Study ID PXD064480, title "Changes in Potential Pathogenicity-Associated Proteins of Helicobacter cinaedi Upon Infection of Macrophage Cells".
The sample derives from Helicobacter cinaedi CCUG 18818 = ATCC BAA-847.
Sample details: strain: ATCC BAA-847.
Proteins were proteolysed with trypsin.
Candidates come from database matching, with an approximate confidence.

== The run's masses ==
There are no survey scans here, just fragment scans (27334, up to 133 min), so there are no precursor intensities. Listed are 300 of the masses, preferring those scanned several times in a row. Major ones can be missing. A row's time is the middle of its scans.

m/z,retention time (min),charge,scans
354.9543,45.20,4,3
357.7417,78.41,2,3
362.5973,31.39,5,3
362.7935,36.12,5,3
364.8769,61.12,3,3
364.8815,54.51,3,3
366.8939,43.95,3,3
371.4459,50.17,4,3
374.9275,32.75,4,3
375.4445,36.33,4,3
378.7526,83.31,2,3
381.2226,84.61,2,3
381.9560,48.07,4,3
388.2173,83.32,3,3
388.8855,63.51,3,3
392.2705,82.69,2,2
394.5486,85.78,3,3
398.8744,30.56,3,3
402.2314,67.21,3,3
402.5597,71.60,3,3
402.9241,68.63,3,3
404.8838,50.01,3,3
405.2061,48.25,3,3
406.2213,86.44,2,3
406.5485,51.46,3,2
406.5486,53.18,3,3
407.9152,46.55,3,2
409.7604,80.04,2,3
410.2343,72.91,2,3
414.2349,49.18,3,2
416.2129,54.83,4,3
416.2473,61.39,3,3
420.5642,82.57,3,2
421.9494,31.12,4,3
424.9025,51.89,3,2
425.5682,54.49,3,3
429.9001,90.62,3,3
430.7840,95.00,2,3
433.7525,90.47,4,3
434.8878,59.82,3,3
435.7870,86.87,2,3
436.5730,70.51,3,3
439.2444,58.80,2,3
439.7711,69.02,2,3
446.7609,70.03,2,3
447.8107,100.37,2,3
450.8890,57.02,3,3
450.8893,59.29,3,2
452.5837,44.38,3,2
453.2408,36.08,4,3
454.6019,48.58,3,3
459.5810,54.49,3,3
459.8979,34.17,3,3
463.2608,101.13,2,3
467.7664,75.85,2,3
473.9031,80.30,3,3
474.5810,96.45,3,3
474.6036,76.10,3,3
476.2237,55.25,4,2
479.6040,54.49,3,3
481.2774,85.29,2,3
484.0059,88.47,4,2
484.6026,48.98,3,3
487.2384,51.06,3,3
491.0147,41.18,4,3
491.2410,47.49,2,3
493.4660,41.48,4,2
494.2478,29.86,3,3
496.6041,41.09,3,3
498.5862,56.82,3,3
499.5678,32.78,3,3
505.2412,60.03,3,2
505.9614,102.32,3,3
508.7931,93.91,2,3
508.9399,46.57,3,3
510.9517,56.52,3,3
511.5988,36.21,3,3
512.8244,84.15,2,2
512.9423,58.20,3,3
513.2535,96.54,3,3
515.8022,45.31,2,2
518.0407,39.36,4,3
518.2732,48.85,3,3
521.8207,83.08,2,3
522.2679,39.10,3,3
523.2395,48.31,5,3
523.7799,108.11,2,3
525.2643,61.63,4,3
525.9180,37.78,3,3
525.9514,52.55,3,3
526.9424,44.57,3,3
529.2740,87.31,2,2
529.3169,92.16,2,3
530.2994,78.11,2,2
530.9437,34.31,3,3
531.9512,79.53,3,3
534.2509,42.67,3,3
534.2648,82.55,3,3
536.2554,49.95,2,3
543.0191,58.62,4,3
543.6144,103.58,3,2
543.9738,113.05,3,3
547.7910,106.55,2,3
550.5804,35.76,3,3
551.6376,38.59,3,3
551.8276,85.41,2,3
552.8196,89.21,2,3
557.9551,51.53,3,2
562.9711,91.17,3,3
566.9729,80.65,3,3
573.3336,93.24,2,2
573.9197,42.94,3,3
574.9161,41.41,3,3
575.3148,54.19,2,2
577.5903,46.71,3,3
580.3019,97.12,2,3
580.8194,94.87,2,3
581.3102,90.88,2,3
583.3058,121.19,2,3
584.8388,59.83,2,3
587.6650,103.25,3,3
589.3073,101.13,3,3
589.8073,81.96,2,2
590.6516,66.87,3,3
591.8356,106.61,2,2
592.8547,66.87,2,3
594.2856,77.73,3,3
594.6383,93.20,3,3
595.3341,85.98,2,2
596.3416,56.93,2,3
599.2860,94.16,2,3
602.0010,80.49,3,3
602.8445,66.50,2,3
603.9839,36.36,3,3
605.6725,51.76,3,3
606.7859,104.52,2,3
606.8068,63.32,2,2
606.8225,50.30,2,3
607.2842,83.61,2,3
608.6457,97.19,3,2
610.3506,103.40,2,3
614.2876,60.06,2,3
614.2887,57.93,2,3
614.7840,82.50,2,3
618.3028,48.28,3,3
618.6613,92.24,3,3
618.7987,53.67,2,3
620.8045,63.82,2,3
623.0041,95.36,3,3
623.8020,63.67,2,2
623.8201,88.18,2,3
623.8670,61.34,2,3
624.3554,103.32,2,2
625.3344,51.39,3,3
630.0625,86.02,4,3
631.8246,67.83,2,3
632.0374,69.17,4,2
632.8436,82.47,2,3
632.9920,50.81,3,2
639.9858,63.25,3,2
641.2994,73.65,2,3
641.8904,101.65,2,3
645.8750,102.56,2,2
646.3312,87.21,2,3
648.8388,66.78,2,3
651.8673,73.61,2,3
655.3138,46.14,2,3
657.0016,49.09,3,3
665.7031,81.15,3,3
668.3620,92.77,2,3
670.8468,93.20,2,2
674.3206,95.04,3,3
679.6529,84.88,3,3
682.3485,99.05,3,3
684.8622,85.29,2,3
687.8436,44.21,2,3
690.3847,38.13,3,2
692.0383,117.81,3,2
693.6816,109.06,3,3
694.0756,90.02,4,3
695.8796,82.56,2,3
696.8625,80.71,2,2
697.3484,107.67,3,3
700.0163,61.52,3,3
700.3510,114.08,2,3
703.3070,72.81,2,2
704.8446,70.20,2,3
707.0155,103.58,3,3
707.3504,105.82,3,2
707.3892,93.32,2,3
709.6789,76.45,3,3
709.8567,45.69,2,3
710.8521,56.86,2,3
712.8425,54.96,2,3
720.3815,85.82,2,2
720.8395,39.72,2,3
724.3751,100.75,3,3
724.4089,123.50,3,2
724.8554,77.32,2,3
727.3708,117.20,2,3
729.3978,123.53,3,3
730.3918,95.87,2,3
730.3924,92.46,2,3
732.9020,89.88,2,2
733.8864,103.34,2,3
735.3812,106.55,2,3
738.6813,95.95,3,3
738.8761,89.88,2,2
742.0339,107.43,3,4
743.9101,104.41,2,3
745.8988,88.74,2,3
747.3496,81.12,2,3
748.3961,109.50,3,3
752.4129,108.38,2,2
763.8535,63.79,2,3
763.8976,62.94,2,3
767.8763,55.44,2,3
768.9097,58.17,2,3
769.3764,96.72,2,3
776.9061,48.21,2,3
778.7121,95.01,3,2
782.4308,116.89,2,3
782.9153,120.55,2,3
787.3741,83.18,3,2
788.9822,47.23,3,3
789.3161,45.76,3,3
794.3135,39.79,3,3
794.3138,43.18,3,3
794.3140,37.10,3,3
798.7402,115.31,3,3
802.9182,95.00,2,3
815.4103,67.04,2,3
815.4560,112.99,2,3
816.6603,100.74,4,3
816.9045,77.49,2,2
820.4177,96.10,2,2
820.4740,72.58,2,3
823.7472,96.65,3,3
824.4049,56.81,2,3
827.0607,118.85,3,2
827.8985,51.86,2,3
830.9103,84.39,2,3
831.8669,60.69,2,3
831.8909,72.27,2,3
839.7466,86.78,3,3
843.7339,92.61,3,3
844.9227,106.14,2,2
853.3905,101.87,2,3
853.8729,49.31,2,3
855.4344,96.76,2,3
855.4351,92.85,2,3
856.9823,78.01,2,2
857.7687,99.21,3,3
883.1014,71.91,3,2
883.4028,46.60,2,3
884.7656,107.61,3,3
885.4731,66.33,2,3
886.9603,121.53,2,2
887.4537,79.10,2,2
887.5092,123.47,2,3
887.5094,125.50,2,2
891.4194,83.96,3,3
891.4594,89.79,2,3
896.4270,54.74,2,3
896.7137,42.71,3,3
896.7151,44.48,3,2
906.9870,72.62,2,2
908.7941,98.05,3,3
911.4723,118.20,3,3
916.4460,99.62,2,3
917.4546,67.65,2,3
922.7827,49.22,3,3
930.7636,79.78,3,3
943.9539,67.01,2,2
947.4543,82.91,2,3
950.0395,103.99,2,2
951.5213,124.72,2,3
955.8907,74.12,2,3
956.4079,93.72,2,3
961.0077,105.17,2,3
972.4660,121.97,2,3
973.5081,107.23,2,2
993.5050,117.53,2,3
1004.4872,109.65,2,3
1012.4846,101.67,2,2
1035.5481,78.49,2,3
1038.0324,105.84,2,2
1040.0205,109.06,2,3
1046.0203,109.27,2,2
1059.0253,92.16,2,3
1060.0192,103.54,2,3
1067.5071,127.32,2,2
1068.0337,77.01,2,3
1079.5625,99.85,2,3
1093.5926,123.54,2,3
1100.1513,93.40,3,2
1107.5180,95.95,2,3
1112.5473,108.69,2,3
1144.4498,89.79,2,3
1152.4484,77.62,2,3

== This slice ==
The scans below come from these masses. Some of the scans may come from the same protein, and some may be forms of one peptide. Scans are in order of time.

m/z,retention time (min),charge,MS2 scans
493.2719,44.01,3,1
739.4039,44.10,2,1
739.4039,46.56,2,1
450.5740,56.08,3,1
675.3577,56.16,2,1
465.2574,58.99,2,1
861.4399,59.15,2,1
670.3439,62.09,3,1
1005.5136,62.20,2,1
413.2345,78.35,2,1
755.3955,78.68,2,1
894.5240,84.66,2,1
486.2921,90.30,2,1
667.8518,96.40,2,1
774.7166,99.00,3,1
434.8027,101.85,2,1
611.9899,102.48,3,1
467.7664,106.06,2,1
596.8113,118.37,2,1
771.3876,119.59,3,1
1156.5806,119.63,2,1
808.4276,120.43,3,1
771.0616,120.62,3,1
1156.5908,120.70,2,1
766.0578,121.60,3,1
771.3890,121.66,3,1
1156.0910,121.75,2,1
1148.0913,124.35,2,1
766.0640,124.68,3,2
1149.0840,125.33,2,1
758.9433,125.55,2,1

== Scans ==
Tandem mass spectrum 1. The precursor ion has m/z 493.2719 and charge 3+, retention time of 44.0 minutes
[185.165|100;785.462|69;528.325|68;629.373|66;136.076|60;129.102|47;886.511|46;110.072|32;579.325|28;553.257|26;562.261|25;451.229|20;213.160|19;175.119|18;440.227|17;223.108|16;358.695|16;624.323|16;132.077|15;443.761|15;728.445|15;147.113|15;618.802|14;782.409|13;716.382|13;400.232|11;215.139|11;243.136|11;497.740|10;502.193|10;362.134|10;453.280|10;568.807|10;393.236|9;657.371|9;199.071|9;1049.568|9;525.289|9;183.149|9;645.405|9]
Putative peptide: VIESYTGVTPQRK
P(correct): 0.99
Fragment annotation: 147.113: y1, 528.325: y4, 629.373: y5, 728.445: y6, 785.462: y7, 393.236: y7++, 886.511: y8, 443.761: y8++, 1049.568: y9, 525.289: y9++, 568.807: y10++, 213.160: b2, 129.102: y1-H2O, 624.323: y11-H2O++, 185.165: a2, 215.139: IE-CO internal, 243.136: IE internal, 136.076: imm Y

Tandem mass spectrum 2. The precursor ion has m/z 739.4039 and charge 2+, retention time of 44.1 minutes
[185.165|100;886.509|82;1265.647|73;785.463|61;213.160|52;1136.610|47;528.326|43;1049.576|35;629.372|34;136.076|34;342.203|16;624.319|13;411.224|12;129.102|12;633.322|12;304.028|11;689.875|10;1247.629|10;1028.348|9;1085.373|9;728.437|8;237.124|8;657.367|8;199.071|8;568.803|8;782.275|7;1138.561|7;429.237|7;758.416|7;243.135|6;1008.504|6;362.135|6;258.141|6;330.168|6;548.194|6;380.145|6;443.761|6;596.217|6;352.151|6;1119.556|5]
The same neutral mass as scan 1, at another charge and at about the same time. Shared peaks include scan 1's y4, y5, y6, y7, y8, y8++, y9 and y10++.
Putative peptide: VIESYTGVTPQRK
P(correct): 0.99
Fragment annotation: 528.326: y4, 629.372: y5, 728.437: y6, 785.463: y7, 886.509: y8, 443.761: y8++, 1049.576: y9, 1136.610: y10, 568.803: y10++, 1265.647: y11, 633.322: y11++, 689.875: y12++, 213.160: b2, 342.203: b3, 429.237: b4, 129.102: y1-H2O, 1247.629: y11-H2O, 624.319: y11-H2O++, 411.224: b4-H2O, 185.165: a2, 243.135: IE internal, 330.168: IES internal, 352.151: SYT internal, 362.135: ESY-H2O internal, 380.145: ESY internal, 136.076: imm Y

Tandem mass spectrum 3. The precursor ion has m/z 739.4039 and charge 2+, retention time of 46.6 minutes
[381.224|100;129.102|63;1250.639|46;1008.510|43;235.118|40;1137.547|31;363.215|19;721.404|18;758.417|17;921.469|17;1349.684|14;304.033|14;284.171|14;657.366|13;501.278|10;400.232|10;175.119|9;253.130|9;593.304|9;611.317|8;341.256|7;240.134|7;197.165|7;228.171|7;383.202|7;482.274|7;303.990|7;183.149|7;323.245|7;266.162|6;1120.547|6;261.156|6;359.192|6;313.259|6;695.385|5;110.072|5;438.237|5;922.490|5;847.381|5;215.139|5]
Putative peptide: KVIESYTGVTPQR
P(correct): 0.99
Fragment annotation: 175.119: y1, 400.232: y3, 501.278: y4, 657.366: y6, 758.417: y7, 921.469: y8, 1008.510: y9, 1137.547: y10, 1250.639: y11, 228.171: b2, 341.256: b3, 383.202: y3-NH3, 323.245: b3-H2O, 313.259: a3, 359.192: TGVT internal

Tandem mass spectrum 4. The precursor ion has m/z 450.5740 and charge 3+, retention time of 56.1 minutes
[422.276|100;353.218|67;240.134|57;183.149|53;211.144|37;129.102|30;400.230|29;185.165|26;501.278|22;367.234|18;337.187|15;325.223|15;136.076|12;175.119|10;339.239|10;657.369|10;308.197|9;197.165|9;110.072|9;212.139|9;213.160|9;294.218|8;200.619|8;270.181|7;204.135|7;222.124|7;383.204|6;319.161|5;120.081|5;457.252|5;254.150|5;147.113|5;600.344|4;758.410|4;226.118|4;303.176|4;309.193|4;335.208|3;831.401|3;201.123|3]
Relative to scan 2, the neutral mass is about 128.09 Da lighter. Recurring here: scan 2's b2. Shifted by that mass: scan 2's y4 to 400.230 (y3 here), y5 to 501.278 (y4 here), y6 to 600.344 (y5 here), y7 to 657.369 (y6 here), y8 to 758.410 (y7 here).
Putative peptide: VIESYTGVTPQR
P(correct): 0.99
Fragment annotation: 175.119: y1, 303.176: y2, 400.230: y3, 200.619: y3++, 501.278: y4, 600.344: y5, 657.369: y6, 758.410: y7, 213.160: b2, 383.204: y3-NH3, 185.165: a2, 136.076: imm Y

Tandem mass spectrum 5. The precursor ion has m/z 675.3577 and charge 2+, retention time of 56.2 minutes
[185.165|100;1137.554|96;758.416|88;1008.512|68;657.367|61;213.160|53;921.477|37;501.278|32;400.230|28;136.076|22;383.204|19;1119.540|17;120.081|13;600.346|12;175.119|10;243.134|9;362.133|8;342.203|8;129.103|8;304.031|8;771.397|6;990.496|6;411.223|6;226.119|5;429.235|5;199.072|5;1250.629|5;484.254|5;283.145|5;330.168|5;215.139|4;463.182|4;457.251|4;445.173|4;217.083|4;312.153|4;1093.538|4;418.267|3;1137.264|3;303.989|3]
Same neutral mass as scan 4, in a different charge state and at about the same time. Shared peaks include scan 4's b2, y1, y3, y4, y5, y6 and y7.
Putative peptide: VIESYTGVTPQR
P(correct): 0.99
Fragment annotation: 175.119: y1, 400.230: y3, 501.278: y4, 600.346: y5, 657.367: y6, 758.416: y7, 921.477: y8, 1008.512: y9, 1137.554: y10, 1250.629: y11, 213.160: b2, 342.203: b3, 429.235: b4, 383.204: y3-NH3, 484.254: y4-NH3, 990.496: y9-H2O, 1119.540: y10-H2O, 411.223: b4-H2O, 185.165: a2, 199.072: ES-H2O internal, 215.139: IE-CO internal, 217.083: ES internal, 226.119: PQ internal, 243.134: IE internal, 312.153: IES-H2O internal, 330.168: IES internal, 136.076: imm Y

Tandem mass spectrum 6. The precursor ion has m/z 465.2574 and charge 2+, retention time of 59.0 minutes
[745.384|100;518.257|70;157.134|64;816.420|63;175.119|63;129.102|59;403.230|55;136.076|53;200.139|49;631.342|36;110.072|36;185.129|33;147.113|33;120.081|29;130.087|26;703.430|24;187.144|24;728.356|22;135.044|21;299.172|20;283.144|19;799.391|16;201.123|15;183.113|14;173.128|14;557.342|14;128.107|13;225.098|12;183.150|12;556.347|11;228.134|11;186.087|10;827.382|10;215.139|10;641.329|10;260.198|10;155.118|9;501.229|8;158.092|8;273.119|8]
Putative peptide: LANIDLDR
P(correct): 0.99
Fragment annotation: 175.119: y1, 403.230: y3, 518.257: y4, 631.342: y5, 745.384: y6, 816.420: y7, 185.129: b2, 299.172: b3, 158.092: y1-NH3, 273.119: y2-NH3, 501.229: y4-NH3, 728.356: y6-NH3, 799.391: y7-NH3, 157.134: a2, 186.087: AN internal, 200.139: NI-CO internal, 228.134: NI internal

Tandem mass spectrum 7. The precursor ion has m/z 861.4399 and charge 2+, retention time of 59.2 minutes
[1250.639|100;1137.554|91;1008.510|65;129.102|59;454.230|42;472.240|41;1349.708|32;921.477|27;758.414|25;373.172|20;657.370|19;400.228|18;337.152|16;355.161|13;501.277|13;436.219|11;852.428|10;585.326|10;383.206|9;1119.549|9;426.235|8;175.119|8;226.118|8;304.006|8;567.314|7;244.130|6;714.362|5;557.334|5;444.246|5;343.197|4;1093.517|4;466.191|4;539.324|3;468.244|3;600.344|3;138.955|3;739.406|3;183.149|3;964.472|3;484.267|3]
Against scan 3, the neutral mass is about 244.07 Da heavier. Recurring here: scan 3's y3, y4, y6, y7, y8, y9, y10 and y11. Shifted by that mass: scan 3's b2 to 472.240 (b4 here), b3 to 585.326 (b5 here).
Putative peptide: EDKVIESYTGVTPQR
P(correct): 0.99
Fragment annotation: 175.119: y1, 400.228: y3, 501.277: y4, 600.344: y5, 657.370: y6, 758.414: y7, 921.477: y8, 1008.510: y9, 1137.554: y10, 1250.639: y11, 1349.708: y12, 739.406: y13++, 373.172: b3, 472.240: b4, 585.326: b5, 714.362: b6, 964.472: b8, 383.206: y3-NH3, 1119.549: y10-H2O, 355.161: b3-H2O, 454.230: b4-H2O, 567.314: b5-H2O, 444.246: a4, 557.334: a5, 852.428: prec-H2O++, 226.118: PQ internal, 244.130: DK internal, 343.197: DKV internal, 426.235: VTPQ internal

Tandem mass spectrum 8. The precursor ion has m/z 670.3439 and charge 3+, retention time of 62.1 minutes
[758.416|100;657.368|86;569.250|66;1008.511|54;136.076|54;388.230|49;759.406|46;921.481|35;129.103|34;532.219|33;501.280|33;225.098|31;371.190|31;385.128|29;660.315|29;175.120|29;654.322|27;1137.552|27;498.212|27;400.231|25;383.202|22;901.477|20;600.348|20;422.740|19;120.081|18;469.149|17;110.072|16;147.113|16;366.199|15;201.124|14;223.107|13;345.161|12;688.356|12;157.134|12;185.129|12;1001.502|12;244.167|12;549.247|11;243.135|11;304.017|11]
Compared with scan 7, this peptide measures about 287.14 Da heavier. Recurring here: scan 7's y3, y4, y5, y6, y7, y8, y9 and y10. Moved by the same mass: scan 7's b3 to 660.315 (b5 here), b6 to 1001.502 (b8 here).
Putative peptide: MREDKVIESYTGVTPQR
P(correct): 0.99
Fragment annotation: 175.120: y1, 400.231: y3, 501.280: y4, 600.348: y5, 657.368: y6, 758.416: y7, 921.481: y8, 1008.511: y9, 1137.552: y10, 532.219: b4, 660.315: b5, 1001.502: b8, 383.202: y3-NH3, 371.190: b6-H2O++, 201.124: VT internal, 243.135: IE internal, 136.076: imm Y

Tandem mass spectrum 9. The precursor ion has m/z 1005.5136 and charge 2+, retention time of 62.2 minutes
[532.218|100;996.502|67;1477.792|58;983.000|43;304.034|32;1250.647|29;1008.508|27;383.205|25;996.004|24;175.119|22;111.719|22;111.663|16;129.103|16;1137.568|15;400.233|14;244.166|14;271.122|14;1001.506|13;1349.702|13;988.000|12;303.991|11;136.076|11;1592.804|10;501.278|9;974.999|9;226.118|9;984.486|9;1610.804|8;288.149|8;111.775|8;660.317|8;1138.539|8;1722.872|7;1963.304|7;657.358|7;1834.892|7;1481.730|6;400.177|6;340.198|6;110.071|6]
Putative peptide: MREDKVIESYTGVTPQR with an M+1 precursor
P(correct): 0.99
Fragment annotation: 175.119: y1, 400.233: y3, 501.278: y4, 657.358: y6, 1008.508: y9, 1137.568: y10, 1250.647: y11, 1349.702: y12, 1477.792: y13, 1592.804: y14, 288.149: b2, 532.218: b4, 660.317: b5, 1001.506: b8, 1834.892: b16, 383.205: y3-NH3, 271.122: b2-NH3, 984.486: b8-NH3, 996.004: prec-H2O++, 996.502: prec-NH3++, 226.118: PQ internal, 136.076: imm Y

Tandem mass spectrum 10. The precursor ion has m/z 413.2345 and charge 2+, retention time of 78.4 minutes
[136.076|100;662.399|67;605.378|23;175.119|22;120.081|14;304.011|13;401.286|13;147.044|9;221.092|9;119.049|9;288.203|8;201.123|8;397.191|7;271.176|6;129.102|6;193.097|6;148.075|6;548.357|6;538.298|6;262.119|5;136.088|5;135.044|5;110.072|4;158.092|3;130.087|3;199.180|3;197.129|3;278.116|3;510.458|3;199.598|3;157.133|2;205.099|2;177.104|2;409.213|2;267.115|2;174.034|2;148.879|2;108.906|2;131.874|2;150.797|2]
Putative peptide: YGGFLLR
P(correct): 0.99
Fragment annotation: 175.119: y1, 288.203: y2, 401.286: y3, 548.357: y4, 605.378: y5, 662.399: y6, 221.092: b2, 278.116: b3, 158.092: y1-NH3, 271.176: y2-NH3, 193.097: a2, 177.104: GF-CO internal, 205.099: GF internal, 262.119: GGF internal, 120.081: imm F, 136.076: imm Y

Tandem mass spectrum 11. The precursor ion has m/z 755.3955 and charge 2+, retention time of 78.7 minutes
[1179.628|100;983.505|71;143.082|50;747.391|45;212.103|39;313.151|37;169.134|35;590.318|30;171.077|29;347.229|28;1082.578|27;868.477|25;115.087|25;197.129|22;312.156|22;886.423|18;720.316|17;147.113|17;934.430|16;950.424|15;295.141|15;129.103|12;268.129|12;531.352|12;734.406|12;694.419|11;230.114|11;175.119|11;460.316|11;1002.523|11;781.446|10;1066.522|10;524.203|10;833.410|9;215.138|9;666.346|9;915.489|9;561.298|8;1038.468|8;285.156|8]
Putative peptide: AASTPVDSSYAISLK
P(correct): 0.99
Fragment annotation: 147.113: y1, 347.229: y3, 460.316: y4, 531.352: y5, 694.419: y6, 781.446: y7, 868.477: y8, 983.505: y9, 1082.578: y10, 1179.628: y11, 590.318: y11++, 143.082: b2, 230.114: b3, 129.103: y1-H2O, 212.103: b3-H2O, 313.151: b4-H2O, 115.087: a2, 169.134: PV-CO internal, 197.129: PV internal, 312.156: PVD internal

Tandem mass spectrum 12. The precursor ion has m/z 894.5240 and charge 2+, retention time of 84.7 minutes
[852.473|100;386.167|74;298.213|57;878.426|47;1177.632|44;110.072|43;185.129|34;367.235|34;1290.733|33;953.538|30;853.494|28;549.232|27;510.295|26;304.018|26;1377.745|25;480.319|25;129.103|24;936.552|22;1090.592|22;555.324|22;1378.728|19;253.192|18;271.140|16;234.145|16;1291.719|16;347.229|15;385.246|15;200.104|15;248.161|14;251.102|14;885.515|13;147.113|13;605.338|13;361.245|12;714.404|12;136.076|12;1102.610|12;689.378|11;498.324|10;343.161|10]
Putative peptide: LAIISLSHTPSIGHITK
P(correct): 0.99
Fragment annotation: 147.113: y1, 248.161: y2, 361.245: y3, 555.324: y5, 953.538: y9, 1090.592: y10, 1177.632: y11, 1377.745: y13, 689.378: y13++, 185.129: b2, 298.213: b3, 498.324: b5, 936.552: b9, 1290.733: b13, 714.404: b14++, 129.103: y1-H2O, 480.319: b5-H2O, 885.515: prec-H2O++, 385.246: AIIS internal, 605.338: PSIGHI internal, 110.072: imm H

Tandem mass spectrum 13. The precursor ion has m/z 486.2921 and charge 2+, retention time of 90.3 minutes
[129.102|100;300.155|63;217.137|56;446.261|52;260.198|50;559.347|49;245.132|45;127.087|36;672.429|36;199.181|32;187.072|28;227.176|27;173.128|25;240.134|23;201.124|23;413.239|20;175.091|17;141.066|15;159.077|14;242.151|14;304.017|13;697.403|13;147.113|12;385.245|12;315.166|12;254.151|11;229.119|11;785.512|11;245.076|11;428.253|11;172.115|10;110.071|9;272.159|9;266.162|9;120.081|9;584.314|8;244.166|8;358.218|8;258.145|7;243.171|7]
Putative peptide: ADILLGEKL
P(correct): 0.99
Fragment annotation: 260.198: y2, 446.261: y4, 559.347: y5, 672.429: y6, 785.512: y7, 187.072: b2, 300.155: b3, 413.239: b4, 243.171: y2-NH3, 428.253: y4-H2O, 159.077: a2, 272.159: a3, 385.245: a4, 315.166: GEK internal

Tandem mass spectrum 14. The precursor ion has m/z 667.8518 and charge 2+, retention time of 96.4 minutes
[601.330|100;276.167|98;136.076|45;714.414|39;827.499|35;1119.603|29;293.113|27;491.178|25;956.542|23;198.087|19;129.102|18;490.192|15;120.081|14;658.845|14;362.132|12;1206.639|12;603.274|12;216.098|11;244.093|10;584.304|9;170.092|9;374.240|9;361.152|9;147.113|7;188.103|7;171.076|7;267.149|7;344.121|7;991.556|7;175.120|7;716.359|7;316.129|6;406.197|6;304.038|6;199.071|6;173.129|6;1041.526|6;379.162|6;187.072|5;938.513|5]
Putative peptide: QSYELLPLDTR
P(correct): 0.99
Fragment annotation: 175.120: y1, 276.167: y2, 601.330: y5, 714.414: y6, 827.499: y7, 956.542: y8, 1119.603: y9, 1206.639: y10, 216.098: b2, 379.162: b3, 584.304: y5-NH3, 198.087: b2-H2O, 199.071: b2-NH3, 361.152: b3-H2O, 362.132: b3-NH3, 490.192: b4-H2O, 491.178: b4-NH3, 603.274: b5-H2O, 716.359: b6-H2O, 1041.526: b9-H2O, 188.103: a2, 658.845: prec-H2O++, 293.113: YE internal, 406.197: YEL internal, 136.076: imm Y

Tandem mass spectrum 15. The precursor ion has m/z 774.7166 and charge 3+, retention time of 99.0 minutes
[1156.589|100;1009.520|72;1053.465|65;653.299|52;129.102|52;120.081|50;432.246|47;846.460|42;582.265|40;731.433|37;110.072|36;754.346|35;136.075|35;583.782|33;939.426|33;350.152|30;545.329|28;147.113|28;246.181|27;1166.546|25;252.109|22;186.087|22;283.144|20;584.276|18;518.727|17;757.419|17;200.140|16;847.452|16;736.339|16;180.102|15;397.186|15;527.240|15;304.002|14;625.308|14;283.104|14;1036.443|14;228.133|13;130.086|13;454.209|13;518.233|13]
Putative peptide: HNTTQATGQNIFYDSVLGEVK
P(correct): 0.99
Fragment annotation: 147.113: y1, 246.181: y2, 432.246: y4, 545.329: y5, 731.433: y7, 846.460: y8, 1009.520: y9, 1156.589: y10, 252.109: b2, 454.209: b4, 582.265: b5, 653.299: b6, 754.346: b7, 939.426: b9, 1053.465: b10, 527.240: b10++, 1166.546: b11, 583.782: b11++, 129.102: y1-H2O, 130.086: y1-NH3, 736.339: b7-H2O, 397.186: b8-H2O++, 1036.443: b10-NH3, 518.233: b10-H2O++, 518.727: b10-NH3++, 625.308: a6, 186.087: GQ internal, 200.140: NI-CO internal, 228.133: NI internal, 110.072: imm H, 120.081: imm F, 136.075: imm Y

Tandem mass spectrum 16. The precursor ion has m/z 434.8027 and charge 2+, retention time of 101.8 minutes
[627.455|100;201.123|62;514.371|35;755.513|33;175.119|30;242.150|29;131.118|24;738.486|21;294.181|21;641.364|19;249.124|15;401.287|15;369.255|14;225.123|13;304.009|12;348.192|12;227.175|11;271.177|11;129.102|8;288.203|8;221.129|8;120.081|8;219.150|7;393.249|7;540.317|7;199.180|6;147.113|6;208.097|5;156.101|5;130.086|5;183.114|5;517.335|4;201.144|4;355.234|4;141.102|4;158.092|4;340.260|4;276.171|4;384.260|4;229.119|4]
Putative peptide: IQLLILR
P(correct): 0.99
Fragment annotation: 175.119: y1, 288.203: y2, 401.287: y3, 514.371: y4, 627.455: y5, 755.513: y6, 242.150: b2, 355.234: b3, 158.092: y1-NH3, 271.177: y2-NH3, 384.260: y3-NH3, 738.486: y6-NH3, 225.123: b2-NH3, 199.180: LL-CO internal, 227.175: LL internal, 340.260: LLI internal

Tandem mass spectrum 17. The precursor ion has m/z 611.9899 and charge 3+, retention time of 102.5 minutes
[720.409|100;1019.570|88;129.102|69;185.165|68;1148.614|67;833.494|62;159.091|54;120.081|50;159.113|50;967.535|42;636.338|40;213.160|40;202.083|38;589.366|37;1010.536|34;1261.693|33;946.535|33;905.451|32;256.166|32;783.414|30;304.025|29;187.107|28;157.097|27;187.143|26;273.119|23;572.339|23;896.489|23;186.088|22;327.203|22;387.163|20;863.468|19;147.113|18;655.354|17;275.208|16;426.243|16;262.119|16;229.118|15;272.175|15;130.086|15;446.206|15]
Putative peptide: VSNSGQIEWIMSNLKK
P(correct): 0.99
Fragment annotation: 147.113: y1, 275.208: y2, 589.366: y5, 720.409: y6, 833.494: y7, 1019.570: y8, 1148.614: y9, 1261.693: y10, 187.107: b2, 129.102: y1-H2O, 130.086: y1-NH3, 572.339: y5-NH3, 159.113: a2, 186.088: GQ internal, 202.083: SN internal, 273.119: SGQ internal, 387.163: NSGQ internal, 446.206: IMSN internal, 159.091: imm W

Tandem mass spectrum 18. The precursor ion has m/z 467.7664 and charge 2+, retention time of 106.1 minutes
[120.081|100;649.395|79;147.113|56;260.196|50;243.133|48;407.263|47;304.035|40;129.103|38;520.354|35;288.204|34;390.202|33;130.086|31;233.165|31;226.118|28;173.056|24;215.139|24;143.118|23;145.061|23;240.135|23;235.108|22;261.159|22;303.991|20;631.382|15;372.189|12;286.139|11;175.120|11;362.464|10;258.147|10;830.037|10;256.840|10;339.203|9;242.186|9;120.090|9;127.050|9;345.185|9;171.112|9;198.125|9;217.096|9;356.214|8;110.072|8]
Putative peptide: DGLEIFIK
P(correct): 0.99
Fragment annotation: 147.113: y1, 260.196: y2, 407.263: y3, 520.354: y4, 649.395: y5, 173.056: b2, 286.139: b3, 129.103: y1-H2O, 130.086: y1-NH3, 242.186: y2-H2O, 631.382: y5-H2O, 145.061: a2, 258.147: a3, 143.118: GL-CO internal, 171.112: GL internal, 215.139: LE-CO internal, 233.165: IF-CO internal, 243.133: LE internal, 261.159: IF internal, 372.189: EIF-H2O internal, 390.202: EIF internal, 120.081: imm F

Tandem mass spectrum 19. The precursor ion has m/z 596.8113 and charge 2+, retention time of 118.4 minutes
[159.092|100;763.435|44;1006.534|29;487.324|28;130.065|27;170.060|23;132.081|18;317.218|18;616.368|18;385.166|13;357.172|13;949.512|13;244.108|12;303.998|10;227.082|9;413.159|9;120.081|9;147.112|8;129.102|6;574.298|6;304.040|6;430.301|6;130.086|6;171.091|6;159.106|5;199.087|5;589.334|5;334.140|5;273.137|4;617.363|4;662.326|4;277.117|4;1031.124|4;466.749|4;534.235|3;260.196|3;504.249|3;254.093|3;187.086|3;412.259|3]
Putative peptide: WGWFEGLGIK
P(correct): 0.99
Fragment annotation: 147.112: y1, 260.196: y2, 317.218: y3, 430.301: y4, 487.324: y5, 616.368: y6, 763.435: y7, 949.512: y8, 1006.534: y9, 244.108: b2, 129.102: y1-H2O, 130.086: y1-NH3, 466.749: y8-NH3++, 277.117: FE internal, 334.140: FEG internal, 120.081: imm F, 159.092: imm W

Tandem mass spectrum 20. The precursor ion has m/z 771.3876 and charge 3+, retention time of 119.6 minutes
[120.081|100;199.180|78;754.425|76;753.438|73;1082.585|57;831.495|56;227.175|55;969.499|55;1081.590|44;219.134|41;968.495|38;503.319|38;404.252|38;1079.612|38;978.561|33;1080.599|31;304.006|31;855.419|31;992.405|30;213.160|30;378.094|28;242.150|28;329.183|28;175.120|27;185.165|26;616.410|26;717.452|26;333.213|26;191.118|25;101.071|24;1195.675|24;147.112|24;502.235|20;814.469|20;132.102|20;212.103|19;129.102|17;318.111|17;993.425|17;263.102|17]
Putative peptide: ILADMAM[+15.9949]N[+0.9840]DIQTFNTIVASVK
P(correct): 0.90
Fragment annotation: 147.112: y1, 333.213: y3, 404.252: y4, 503.319: y5, 616.410: y6, 717.452: y7, 831.495: y8, 978.561: y9, 1079.612: y10, 227.175: b2, 992.405: b9, 129.102: y1-H2O, 814.469: y8-NH3, 199.180: a2, 185.165: IV-CO internal, 213.160: IV internal, 242.150: IQ internal, 318.111: ADM internal, 329.183: NTI internal, 378.094: M[+15.9949]N[+0.9840]D internal, 101.071: imm Q, 120.081: imm F

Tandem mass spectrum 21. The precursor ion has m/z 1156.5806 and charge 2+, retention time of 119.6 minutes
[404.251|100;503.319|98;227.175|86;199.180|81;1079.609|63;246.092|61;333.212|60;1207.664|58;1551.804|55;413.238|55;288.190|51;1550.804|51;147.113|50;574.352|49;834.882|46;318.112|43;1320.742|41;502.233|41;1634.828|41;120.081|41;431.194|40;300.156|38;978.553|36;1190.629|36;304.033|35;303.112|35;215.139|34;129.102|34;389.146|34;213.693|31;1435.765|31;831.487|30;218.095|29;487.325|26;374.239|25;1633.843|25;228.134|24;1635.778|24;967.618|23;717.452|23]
Same neutral mass as scan 20, in a different charge state and at about the same time. Recurring here: that scan's y1, y3, y4, y5, y7, y8, y9 and y10.
Putative peptide: ILADMAM[+15.9949]N[+0.9840]DIQTFNTIVASVK
P(correct): 0.65
Next best: ILADM[+15.9949]AMN[+0.9840]DIQTFNTIVASVK, 0.30
Fragment annotation (best match): 147.113: y1, 333.212: y3, 404.251: y4, 503.319: y5, 717.452: y7, 831.487: y8, 978.553: y9, 1079.609: y10, 1207.664: y11, 1320.742: y12, 1435.765: y13, 1550.804: y14, 227.175: b2, 413.238: b4, 129.102: y1-H2O, 1190.629: y11-NH3, 1633.843: y15-CH4SO, 199.180: a2, 215.139: TI internal, 300.156: LAD internal, 318.112: ADM internal, 389.146: ADMA internal, 431.194: LADM internal, 120.081: imm F, 1551.804: y14 isotope

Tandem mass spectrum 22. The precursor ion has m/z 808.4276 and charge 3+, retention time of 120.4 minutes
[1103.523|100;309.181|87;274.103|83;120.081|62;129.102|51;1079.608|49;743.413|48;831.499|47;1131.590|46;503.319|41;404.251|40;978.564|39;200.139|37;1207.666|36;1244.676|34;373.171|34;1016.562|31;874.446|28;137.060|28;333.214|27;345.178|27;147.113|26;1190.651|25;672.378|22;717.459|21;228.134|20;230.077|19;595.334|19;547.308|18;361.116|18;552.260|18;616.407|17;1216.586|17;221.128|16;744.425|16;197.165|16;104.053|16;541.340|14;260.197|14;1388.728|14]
Against scan 20, this peptide measures about 111.12 Da heavier. The peaks in common include that scan's y3, y4, y5, y6, y7, y8, y9 and y10. Shifted by that mass: scan 20's b9 to 1103.523 (b10 here).
Putative peptide: KILADMAMNDIQTFNTIVASVK
P(correct): 0.99
Fragment annotation: 147.113: y1, 333.214: y3, 404.251: y4, 503.319: y5, 616.407: y6, 717.459: y7, 831.499: y8, 978.564: y9, 1079.608: y10, 1207.666: y11, 541.340: b5, 672.378: b6, 743.413: b7, 874.446: b8, 1103.523: b10, 552.260: b10++, 129.102: y1-H2O, 1190.651: y11-NH3, 595.334: y11-H2O++, 230.077: ND internal, 361.116: MND internal, 104.053: imm M, 120.081: imm F

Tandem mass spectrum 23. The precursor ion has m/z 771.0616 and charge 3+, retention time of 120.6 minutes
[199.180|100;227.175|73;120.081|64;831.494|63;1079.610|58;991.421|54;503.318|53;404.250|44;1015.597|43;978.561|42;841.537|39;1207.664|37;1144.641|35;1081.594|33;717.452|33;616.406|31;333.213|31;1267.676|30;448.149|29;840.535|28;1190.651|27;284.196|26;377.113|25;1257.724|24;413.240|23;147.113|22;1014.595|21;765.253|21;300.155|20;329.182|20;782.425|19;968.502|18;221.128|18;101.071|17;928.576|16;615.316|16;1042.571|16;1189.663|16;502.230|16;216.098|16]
Relative to scan 20, the neutral mass is about 0.98 Da lighter. Shared peaks include scan 20's y3, y4, y5, y6, y7, y8, y9 and y10. Shifted by that mass: that scan's b9 to 991.421.
Putative peptide: ILADMAM[+15.9949]NDIQTFNTIVASVK
P(correct): 0.95
Fragment annotation: 147.113: y1, 333.213: y3, 404.250: y4, 503.318: y5, 616.406: y6, 717.452: y7, 831.494: y8, 978.561: y9, 1079.610: y10, 1207.664: y11, 227.175: b2, 413.240: b4, 615.316: b6, 991.421: b9, 1189.663: y11-H2O, 1190.651: y11-NH3, 199.180: a2, 216.098: NT internal, 284.196: IVA internal, 300.155: LAD internal, 329.182: NTI internal, 377.113: M[+15.9949]ND internal, 448.149: AM[+15.9949]ND internal, 101.071: imm Q, 120.081: imm F

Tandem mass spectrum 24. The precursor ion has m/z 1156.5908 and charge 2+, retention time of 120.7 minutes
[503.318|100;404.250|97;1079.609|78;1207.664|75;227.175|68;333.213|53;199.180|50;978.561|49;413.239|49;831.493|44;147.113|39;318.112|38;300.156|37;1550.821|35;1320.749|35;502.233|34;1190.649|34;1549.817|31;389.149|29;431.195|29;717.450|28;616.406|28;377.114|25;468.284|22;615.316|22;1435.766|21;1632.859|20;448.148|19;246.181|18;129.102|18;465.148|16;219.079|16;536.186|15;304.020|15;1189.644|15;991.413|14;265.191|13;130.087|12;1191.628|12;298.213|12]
Putative peptide: ILADMAM[+15.9949]NDIQTFNTIVASVK with an M+1 precursor
P(correct): 0.98
Fragment annotation: 147.113: y1, 246.181: y2, 333.213: y3, 404.250: y4, 503.318: y5, 616.406: y6, 717.450: y7, 831.493: y8, 978.561: y9, 1079.609: y10, 1207.664: y11, 1320.749: y12, 1435.766: y13, 1549.817: y14, 227.175: b2, 298.213: b3, 413.239: b4, 615.316: b6, 991.413: b9, 129.102: y1-H2O, 130.087: y1-NH3, 1190.649: y11-NH3, 1632.859: y15-CH4SO, 199.180: a2, 219.079: AM[+15.9949] internal, 300.156: LAD internal, 318.112: ADM internal, 377.114: M[+15.9949]ND internal, 389.149: ADMA internal, 431.195: LADM internal, 448.148: AM[+15.9949]ND internal, 465.148: DMAM[+15.9949] internal, 1550.821: y14 isotope

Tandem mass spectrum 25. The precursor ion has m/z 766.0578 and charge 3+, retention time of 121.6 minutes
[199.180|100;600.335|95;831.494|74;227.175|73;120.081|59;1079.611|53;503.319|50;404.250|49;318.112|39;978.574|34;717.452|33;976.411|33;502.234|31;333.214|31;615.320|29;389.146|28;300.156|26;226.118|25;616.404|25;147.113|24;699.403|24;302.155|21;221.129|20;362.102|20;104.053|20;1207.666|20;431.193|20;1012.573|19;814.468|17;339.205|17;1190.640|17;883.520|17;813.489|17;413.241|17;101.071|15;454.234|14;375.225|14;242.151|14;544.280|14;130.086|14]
Relative to scan 20, this peptide measures about 15.99 Da lighter. The peaks in common include that scan's y1, y3, y4, y5, y6, y7, y8 and y10. Shifted by that mass: that scan's b9 to 976.411.
Putative peptide: ILADMAMN[+0.9840]DIQTFNTIVASVK
P(correct): 0.95
Fragment annotation: 147.113: y1, 333.214: y3, 404.250: y4, 503.319: y5, 616.404: y6, 717.452: y7, 831.494: y8, 1079.611: y10, 1207.666: y11, 227.175: b2, 413.241: b4, 544.280: b5, 615.320: b6, 976.411: b9, 130.086: y1-NH3, 813.489: y8-H2O, 814.468: y8-NH3, 1190.640: y11-NH3, 199.180: a2, 242.151: IQ internal, 300.156: LAD internal, 318.112: ADM internal, 362.102: MN[+0.9840]D internal, 389.146: ADMA internal, 431.193: LADM internal, 101.071: imm Q, 104.053: imm M, 120.081: imm F

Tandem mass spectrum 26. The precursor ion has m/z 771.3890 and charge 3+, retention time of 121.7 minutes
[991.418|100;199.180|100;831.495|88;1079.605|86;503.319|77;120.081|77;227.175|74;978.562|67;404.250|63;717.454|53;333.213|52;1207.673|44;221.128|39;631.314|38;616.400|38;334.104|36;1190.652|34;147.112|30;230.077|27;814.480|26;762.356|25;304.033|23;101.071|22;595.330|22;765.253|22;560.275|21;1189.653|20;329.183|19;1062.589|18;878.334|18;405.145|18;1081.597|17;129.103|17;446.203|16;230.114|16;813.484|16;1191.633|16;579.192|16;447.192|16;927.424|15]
Same precursor as scan 20, but 2 min later. A modification may sit on another residue here, which would move the fragments between the two sites. The peaks in common include scan 20's y3, y4, y5, y6, y7, y8, y9 and y10.
Putative peptide: ILADM[+15.9949]AMN[+0.9840]DIQTFNTIVASVK
P(correct): 0.60
Next best: ILADM[+15.9949]AMNDIQTFNTIVASVK with an M+1 precursor, 0.25
Fragment annotation (best match): 147.112: y1, 333.213: y3, 404.250: y4, 503.319: y5, 616.400: y6, 717.454: y7, 831.495: y8, 978.562: y9, 1079.605: y10, 1207.673: y11, 227.175: b2, 560.275: b5, 631.314: b6, 762.356: b7, 129.103: y1-H2O, 813.484: y8-H2O, 814.480: y8-NH3, 1062.589: y10-NH3, 1189.653: y11-H2O, 1190.652: y11-NH3, 595.330: y11-H2O++, 199.180: a2, 230.114: QT internal, 329.183: NTI internal, 405.145: ADM[+15.9949]A internal, 447.192: LADM[+15.9949] internal, 101.071: imm Q, 120.081: imm F

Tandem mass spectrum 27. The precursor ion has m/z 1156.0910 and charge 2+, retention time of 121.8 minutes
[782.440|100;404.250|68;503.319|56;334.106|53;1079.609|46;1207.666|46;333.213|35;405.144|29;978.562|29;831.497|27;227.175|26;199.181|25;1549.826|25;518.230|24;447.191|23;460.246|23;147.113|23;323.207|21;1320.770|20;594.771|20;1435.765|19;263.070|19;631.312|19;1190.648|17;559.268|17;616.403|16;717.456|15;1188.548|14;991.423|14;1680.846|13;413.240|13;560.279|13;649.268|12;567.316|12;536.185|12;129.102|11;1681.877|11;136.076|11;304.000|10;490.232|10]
Same neutral mass as scan 23, at another charge. A modification may sit on another residue here, which would move the fragments between the two sites. The peaks in common include scan 23's y4, y5, y6, y7, y8, y9, y10 and y11.
Putative peptide: ILADM[+15.9949]AMNDIQTFNTIVASVK
P(correct): 0.99
Fragment annotation: 147.113: y1, 333.213: y3, 404.250: y4, 503.319: y5, 616.403: y6, 717.456: y7, 831.497: y8, 978.562: y9, 1079.609: y10, 1207.666: y11, 1435.765: y13, 1549.826: y14, 227.175: b2, 413.240: b4, 560.279: b5, 631.312: b6, 991.423: b9, 129.102: y1-H2O, 1190.648: y11-NH3, 567.316: b6-CH4SO, 199.181: a2, 263.070: DM[+15.9949] internal, 334.106: ADM[+15.9949] internal, 405.144: ADM[+15.9949]A internal, 447.191: LADM[+15.9949] internal

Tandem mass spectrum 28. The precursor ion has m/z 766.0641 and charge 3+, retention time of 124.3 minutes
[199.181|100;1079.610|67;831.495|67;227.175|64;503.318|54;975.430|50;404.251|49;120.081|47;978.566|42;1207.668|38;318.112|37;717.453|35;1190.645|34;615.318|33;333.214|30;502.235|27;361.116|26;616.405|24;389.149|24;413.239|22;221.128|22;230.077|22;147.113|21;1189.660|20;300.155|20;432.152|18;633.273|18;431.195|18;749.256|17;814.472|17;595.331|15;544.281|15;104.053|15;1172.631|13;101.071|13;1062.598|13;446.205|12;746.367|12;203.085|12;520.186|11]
Putative peptide: ILADMAMNDIQTFNTIVASVK with an M+1 precursor
P(correct): 0.99
Fragment annotation: 147.113: y1, 333.214: y3, 404.251: y4, 503.318: y5, 616.405: y6, 717.453: y7, 831.495: y8, 978.566: y9, 1079.610: y10, 1207.668: y11, 227.175: b2, 413.239: b4, 544.281: b5, 615.318: b6, 975.430: b9, 814.472: y8-NH3, 1189.660: y11-H2O, 1190.645: y11-NH3, 595.331: y11-H2O++, 199.181: a2, 203.085: MA internal, 230.077: ND internal, 300.155: LAD internal, 318.112: ADM internal, 361.116: MND internal, 389.149: ADMA internal, 431.195: LADM internal, 432.152: AMND internal, 101.071: imm Q, 104.053: imm M, 120.081: imm F

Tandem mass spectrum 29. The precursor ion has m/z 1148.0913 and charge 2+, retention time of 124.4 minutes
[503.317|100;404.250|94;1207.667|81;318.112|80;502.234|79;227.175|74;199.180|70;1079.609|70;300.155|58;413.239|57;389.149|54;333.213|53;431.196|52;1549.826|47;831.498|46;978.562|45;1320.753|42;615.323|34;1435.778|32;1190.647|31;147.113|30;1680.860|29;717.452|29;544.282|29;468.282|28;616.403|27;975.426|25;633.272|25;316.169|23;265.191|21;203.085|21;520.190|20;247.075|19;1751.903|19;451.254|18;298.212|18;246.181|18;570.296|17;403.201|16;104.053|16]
Against scan 25, this peptide measures about 0.98 Da lighter. The peaks in common include that scan's y3, y4, y5, y6, y7, y8, y10 and y11. Moved by the same mass: that scan's b9 to 975.426.
Putative peptide: ILADMAMNDIQTFNTIVASVK
P(correct): 0.99
Fragment annotation: 147.113: y1, 246.181: y2, 333.213: y3, 404.250: y4, 503.317: y5, 616.403: y6, 717.452: y7, 831.498: y8, 978.562: y9, 1079.609: y10, 1207.667: y11, 1320.753: y12, 1435.778: y13, 1549.826: y14, 1680.860: y15, 1751.903: y16, 227.175: b2, 298.212: b3, 413.239: b4, 544.282: b5, 615.323: b6, 975.426: b9, 1190.647: y11-NH3, 199.180: a2, 203.085: MA internal, 247.075: DM internal, 300.155: LAD internal, 318.112: ADM internal, 389.149: ADMA internal, 431.196: LADM internal, 104.053: imm M

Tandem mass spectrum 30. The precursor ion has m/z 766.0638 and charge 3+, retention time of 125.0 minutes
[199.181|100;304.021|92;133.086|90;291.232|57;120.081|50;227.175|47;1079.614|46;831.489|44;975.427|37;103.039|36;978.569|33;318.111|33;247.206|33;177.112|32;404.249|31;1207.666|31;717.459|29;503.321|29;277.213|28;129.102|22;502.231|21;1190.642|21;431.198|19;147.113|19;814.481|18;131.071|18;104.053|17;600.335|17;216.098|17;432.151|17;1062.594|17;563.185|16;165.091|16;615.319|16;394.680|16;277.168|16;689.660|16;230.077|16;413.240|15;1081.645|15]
Putative peptide: ILADMAMNDIQTFNTIVASVK with an M+1 precursor
P(correct): 0.99
Fragment annotation: 147.113: y1, 404.249: y4, 503.321: y5, 717.459: y7, 831.489: y8, 978.569: y9, 1079.614: y10, 1207.666: y11, 227.175: b2, 413.240: b4, 615.319: b6, 975.427: b9, 129.102: y1-H2O, 814.481: y8-NH3, 1062.594: y10-NH3, 1190.642: y11-NH3, 199.181: a2, 216.098: NT internal, 230.077: ND internal, 318.111: ADM internal, 431.198: LADM internal, 104.053: imm M, 120.081: imm F

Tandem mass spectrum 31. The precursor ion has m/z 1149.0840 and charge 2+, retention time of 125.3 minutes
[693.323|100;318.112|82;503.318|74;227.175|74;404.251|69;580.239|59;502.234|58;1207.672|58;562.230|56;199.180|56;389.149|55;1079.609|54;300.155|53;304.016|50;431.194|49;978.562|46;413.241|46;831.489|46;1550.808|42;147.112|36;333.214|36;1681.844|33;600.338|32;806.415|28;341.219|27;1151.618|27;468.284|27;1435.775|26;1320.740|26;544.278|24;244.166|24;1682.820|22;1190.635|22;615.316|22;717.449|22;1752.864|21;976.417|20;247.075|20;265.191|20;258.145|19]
Putative peptide: ILADMAMN[+0.9840]DIQTFNTIVASVK with an M+1 precursor
P(correct): 0.90
Fragment annotation: 147.112: y1, 333.214: y3, 404.251: y4, 503.318: y5, 717.449: y7, 831.489: y8, 978.562: y9, 1079.609: y10, 1207.672: y11, 1320.740: y12, 1435.775: y13, 1550.808: y14, 1681.844: y15, 1752.864: y16, 227.175: b2, 413.241: b4, 544.278: b5, 615.316: b6, 976.417: b9, 1190.635: y11-NH3, 199.180: a2, 247.075: DM internal, 258.145: VAS internal, 300.155: LAD internal, 318.112: ADM internal, 389.149: ADMA internal, 431.194: LADM internal

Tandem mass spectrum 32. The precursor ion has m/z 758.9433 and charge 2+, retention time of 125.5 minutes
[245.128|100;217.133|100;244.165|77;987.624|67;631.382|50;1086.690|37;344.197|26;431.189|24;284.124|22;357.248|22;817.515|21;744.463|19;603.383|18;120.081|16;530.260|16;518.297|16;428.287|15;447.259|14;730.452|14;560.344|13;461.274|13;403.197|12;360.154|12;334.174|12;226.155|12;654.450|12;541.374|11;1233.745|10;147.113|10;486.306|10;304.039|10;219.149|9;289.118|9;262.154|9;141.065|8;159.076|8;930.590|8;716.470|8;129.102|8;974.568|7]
Putative peptide: ADPFVGLYLLALPK
P(correct): 0.99
Fragment annotation: 147.113: y1, 244.165: y2, 357.248: y3, 428.287: y4, 541.374: y5, 654.450: y6, 817.515: y7, 930.590: y8, 987.624: y9, 1086.690: y10, 1233.745: y11, 284.124: b3, 431.189: b4, 530.260: b5, 129.102: y1-H2O, 226.155: y2-H2O, 159.076: a2, 403.197: a4, 217.133: PF-CO internal, 245.128: PF internal, 334.174: GLY internal, 344.197: PFV internal, 360.154: DPF internal, 447.259: GLYL internal, 461.274: YLLA internal, 120.081: imm F

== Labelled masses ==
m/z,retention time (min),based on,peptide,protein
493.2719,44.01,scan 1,VIESYTGVTPQRK,frdC
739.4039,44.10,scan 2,VIESYTGVTPQRK,frdC
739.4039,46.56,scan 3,KVIESYTGVTPQR,frdC
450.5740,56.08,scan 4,VIESYTGVTPQR,frdC
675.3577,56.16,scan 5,VIESYTGVTPQR,frdC
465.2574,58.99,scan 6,LANIDLDR,rplT
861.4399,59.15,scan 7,EDKVIESYTGVTPQR,frdC
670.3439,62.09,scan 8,MREDKVIESYTGVTPQR,frdC
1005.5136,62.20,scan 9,MREDKVIESYTGVTPQR with an M+1 precursor,frdC
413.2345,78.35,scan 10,YGGFLLR,PDZ domain-containing protein (A0AAI8QGB8)
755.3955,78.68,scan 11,AASTPVDSSYAISLK,PDZ domain-containing protein (A0AAI8QGB8)
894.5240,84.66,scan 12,LAIISLSHTPSIGHITK,PDZ domain-containing protein (A0AAI8QGB8)
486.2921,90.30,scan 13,ADILLGEKL,Uncharacterized protein (A0ABN0B9D9)
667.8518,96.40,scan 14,QSYELLPLDTR,PDZ domain-containing protein (A0AAI8QGB8)
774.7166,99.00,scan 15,HNTTQATGQNIFYDSVLGEVK,Uncharacterized protein (A0ABN0B9D9)
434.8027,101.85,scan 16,IQLLILR,PDZ domain-containing protein (A0AAI8QGB8)
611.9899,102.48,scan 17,VSNSGQIEWIMSNLKK,PDZ domain-containing protein (A0AAI8QGB8)
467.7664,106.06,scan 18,DGLEIFIK,PDZ domain-containing protein (A0AAI8QGB8)
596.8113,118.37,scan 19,WGWFEGLGIK,frdC
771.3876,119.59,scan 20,ILADMAM[+15.9949]N[+0.9840]DIQTFNTIVASVK,rplT
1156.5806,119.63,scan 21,ILADMAM[+15.9949]N[+0.9840]DIQTFNTIVASVK (site uncertain),rplT
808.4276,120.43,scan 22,KILADMAMNDIQTFNTIVASVK,rplT
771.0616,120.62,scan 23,ILADMAM[+15.9949]NDIQTFNTIVASVK,rplT
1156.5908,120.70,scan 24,ILADMAM[+15.9949]NDIQTFNTIVASVK with an M+1 precursor,rplT
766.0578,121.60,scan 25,ILADMAMN[+0.9840]DIQTFNTIVASVK,rplT
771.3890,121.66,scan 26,ILADM[+15.9949]AMN[+0.9840]DIQTFNTIVASVK (uncertain),rplT
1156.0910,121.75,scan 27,ILADM[+15.9949]AMNDIQTFNTIVASVK,rplT
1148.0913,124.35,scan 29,ILADMAMNDIQTFNTIVASVK,rplT
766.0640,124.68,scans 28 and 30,ILADMAMNDIQTFNTIVASVK with an M+1 precursor,rplT
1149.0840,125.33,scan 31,ILADMAMN[+0.9840]DIQTFNTIVASVK with an M+1 precursor,rplT
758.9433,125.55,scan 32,ADPFVGLYLLALPK,PDZ domain-containing protein (A0AAI8QGB8)

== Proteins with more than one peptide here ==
- Scans 1, 2, 3, 4, 5, 7, 8, 9 and 19: 6 peptides of Fumarate reductase cytochrome b subunit (frdC, A0AAI8MQR2). These scans cover residues 1-18 and 195-204 of its 256 residues.
- Scans 6, 20, 21, 22, 23, 24, 25, 26, 27, 28, 29, 30 and 31: 3 peptides of Large ribosomal subunit protein bL20 (rplT, A0AAI8MNN0). These scans cover residues 84-113 of its 117 residues.
- Scans 10, 11, 12, 14, 16, 17, 18 and 32: 8 peptides of PDZ domain-containing protein (HCBAA847_0550, A0AAI8QGB8). These scans cover residues 33-47, 70-83, 86-96, 103-119, 214-229, 254-260 and 337-351 of its 352 residues.
- Scans 13 and 15: 2 peptides of Uncharacterized protein (HCCG_00609, A0ABN0B9D9). These scans cover residues 149-169 and 175-183 of its 183 residues.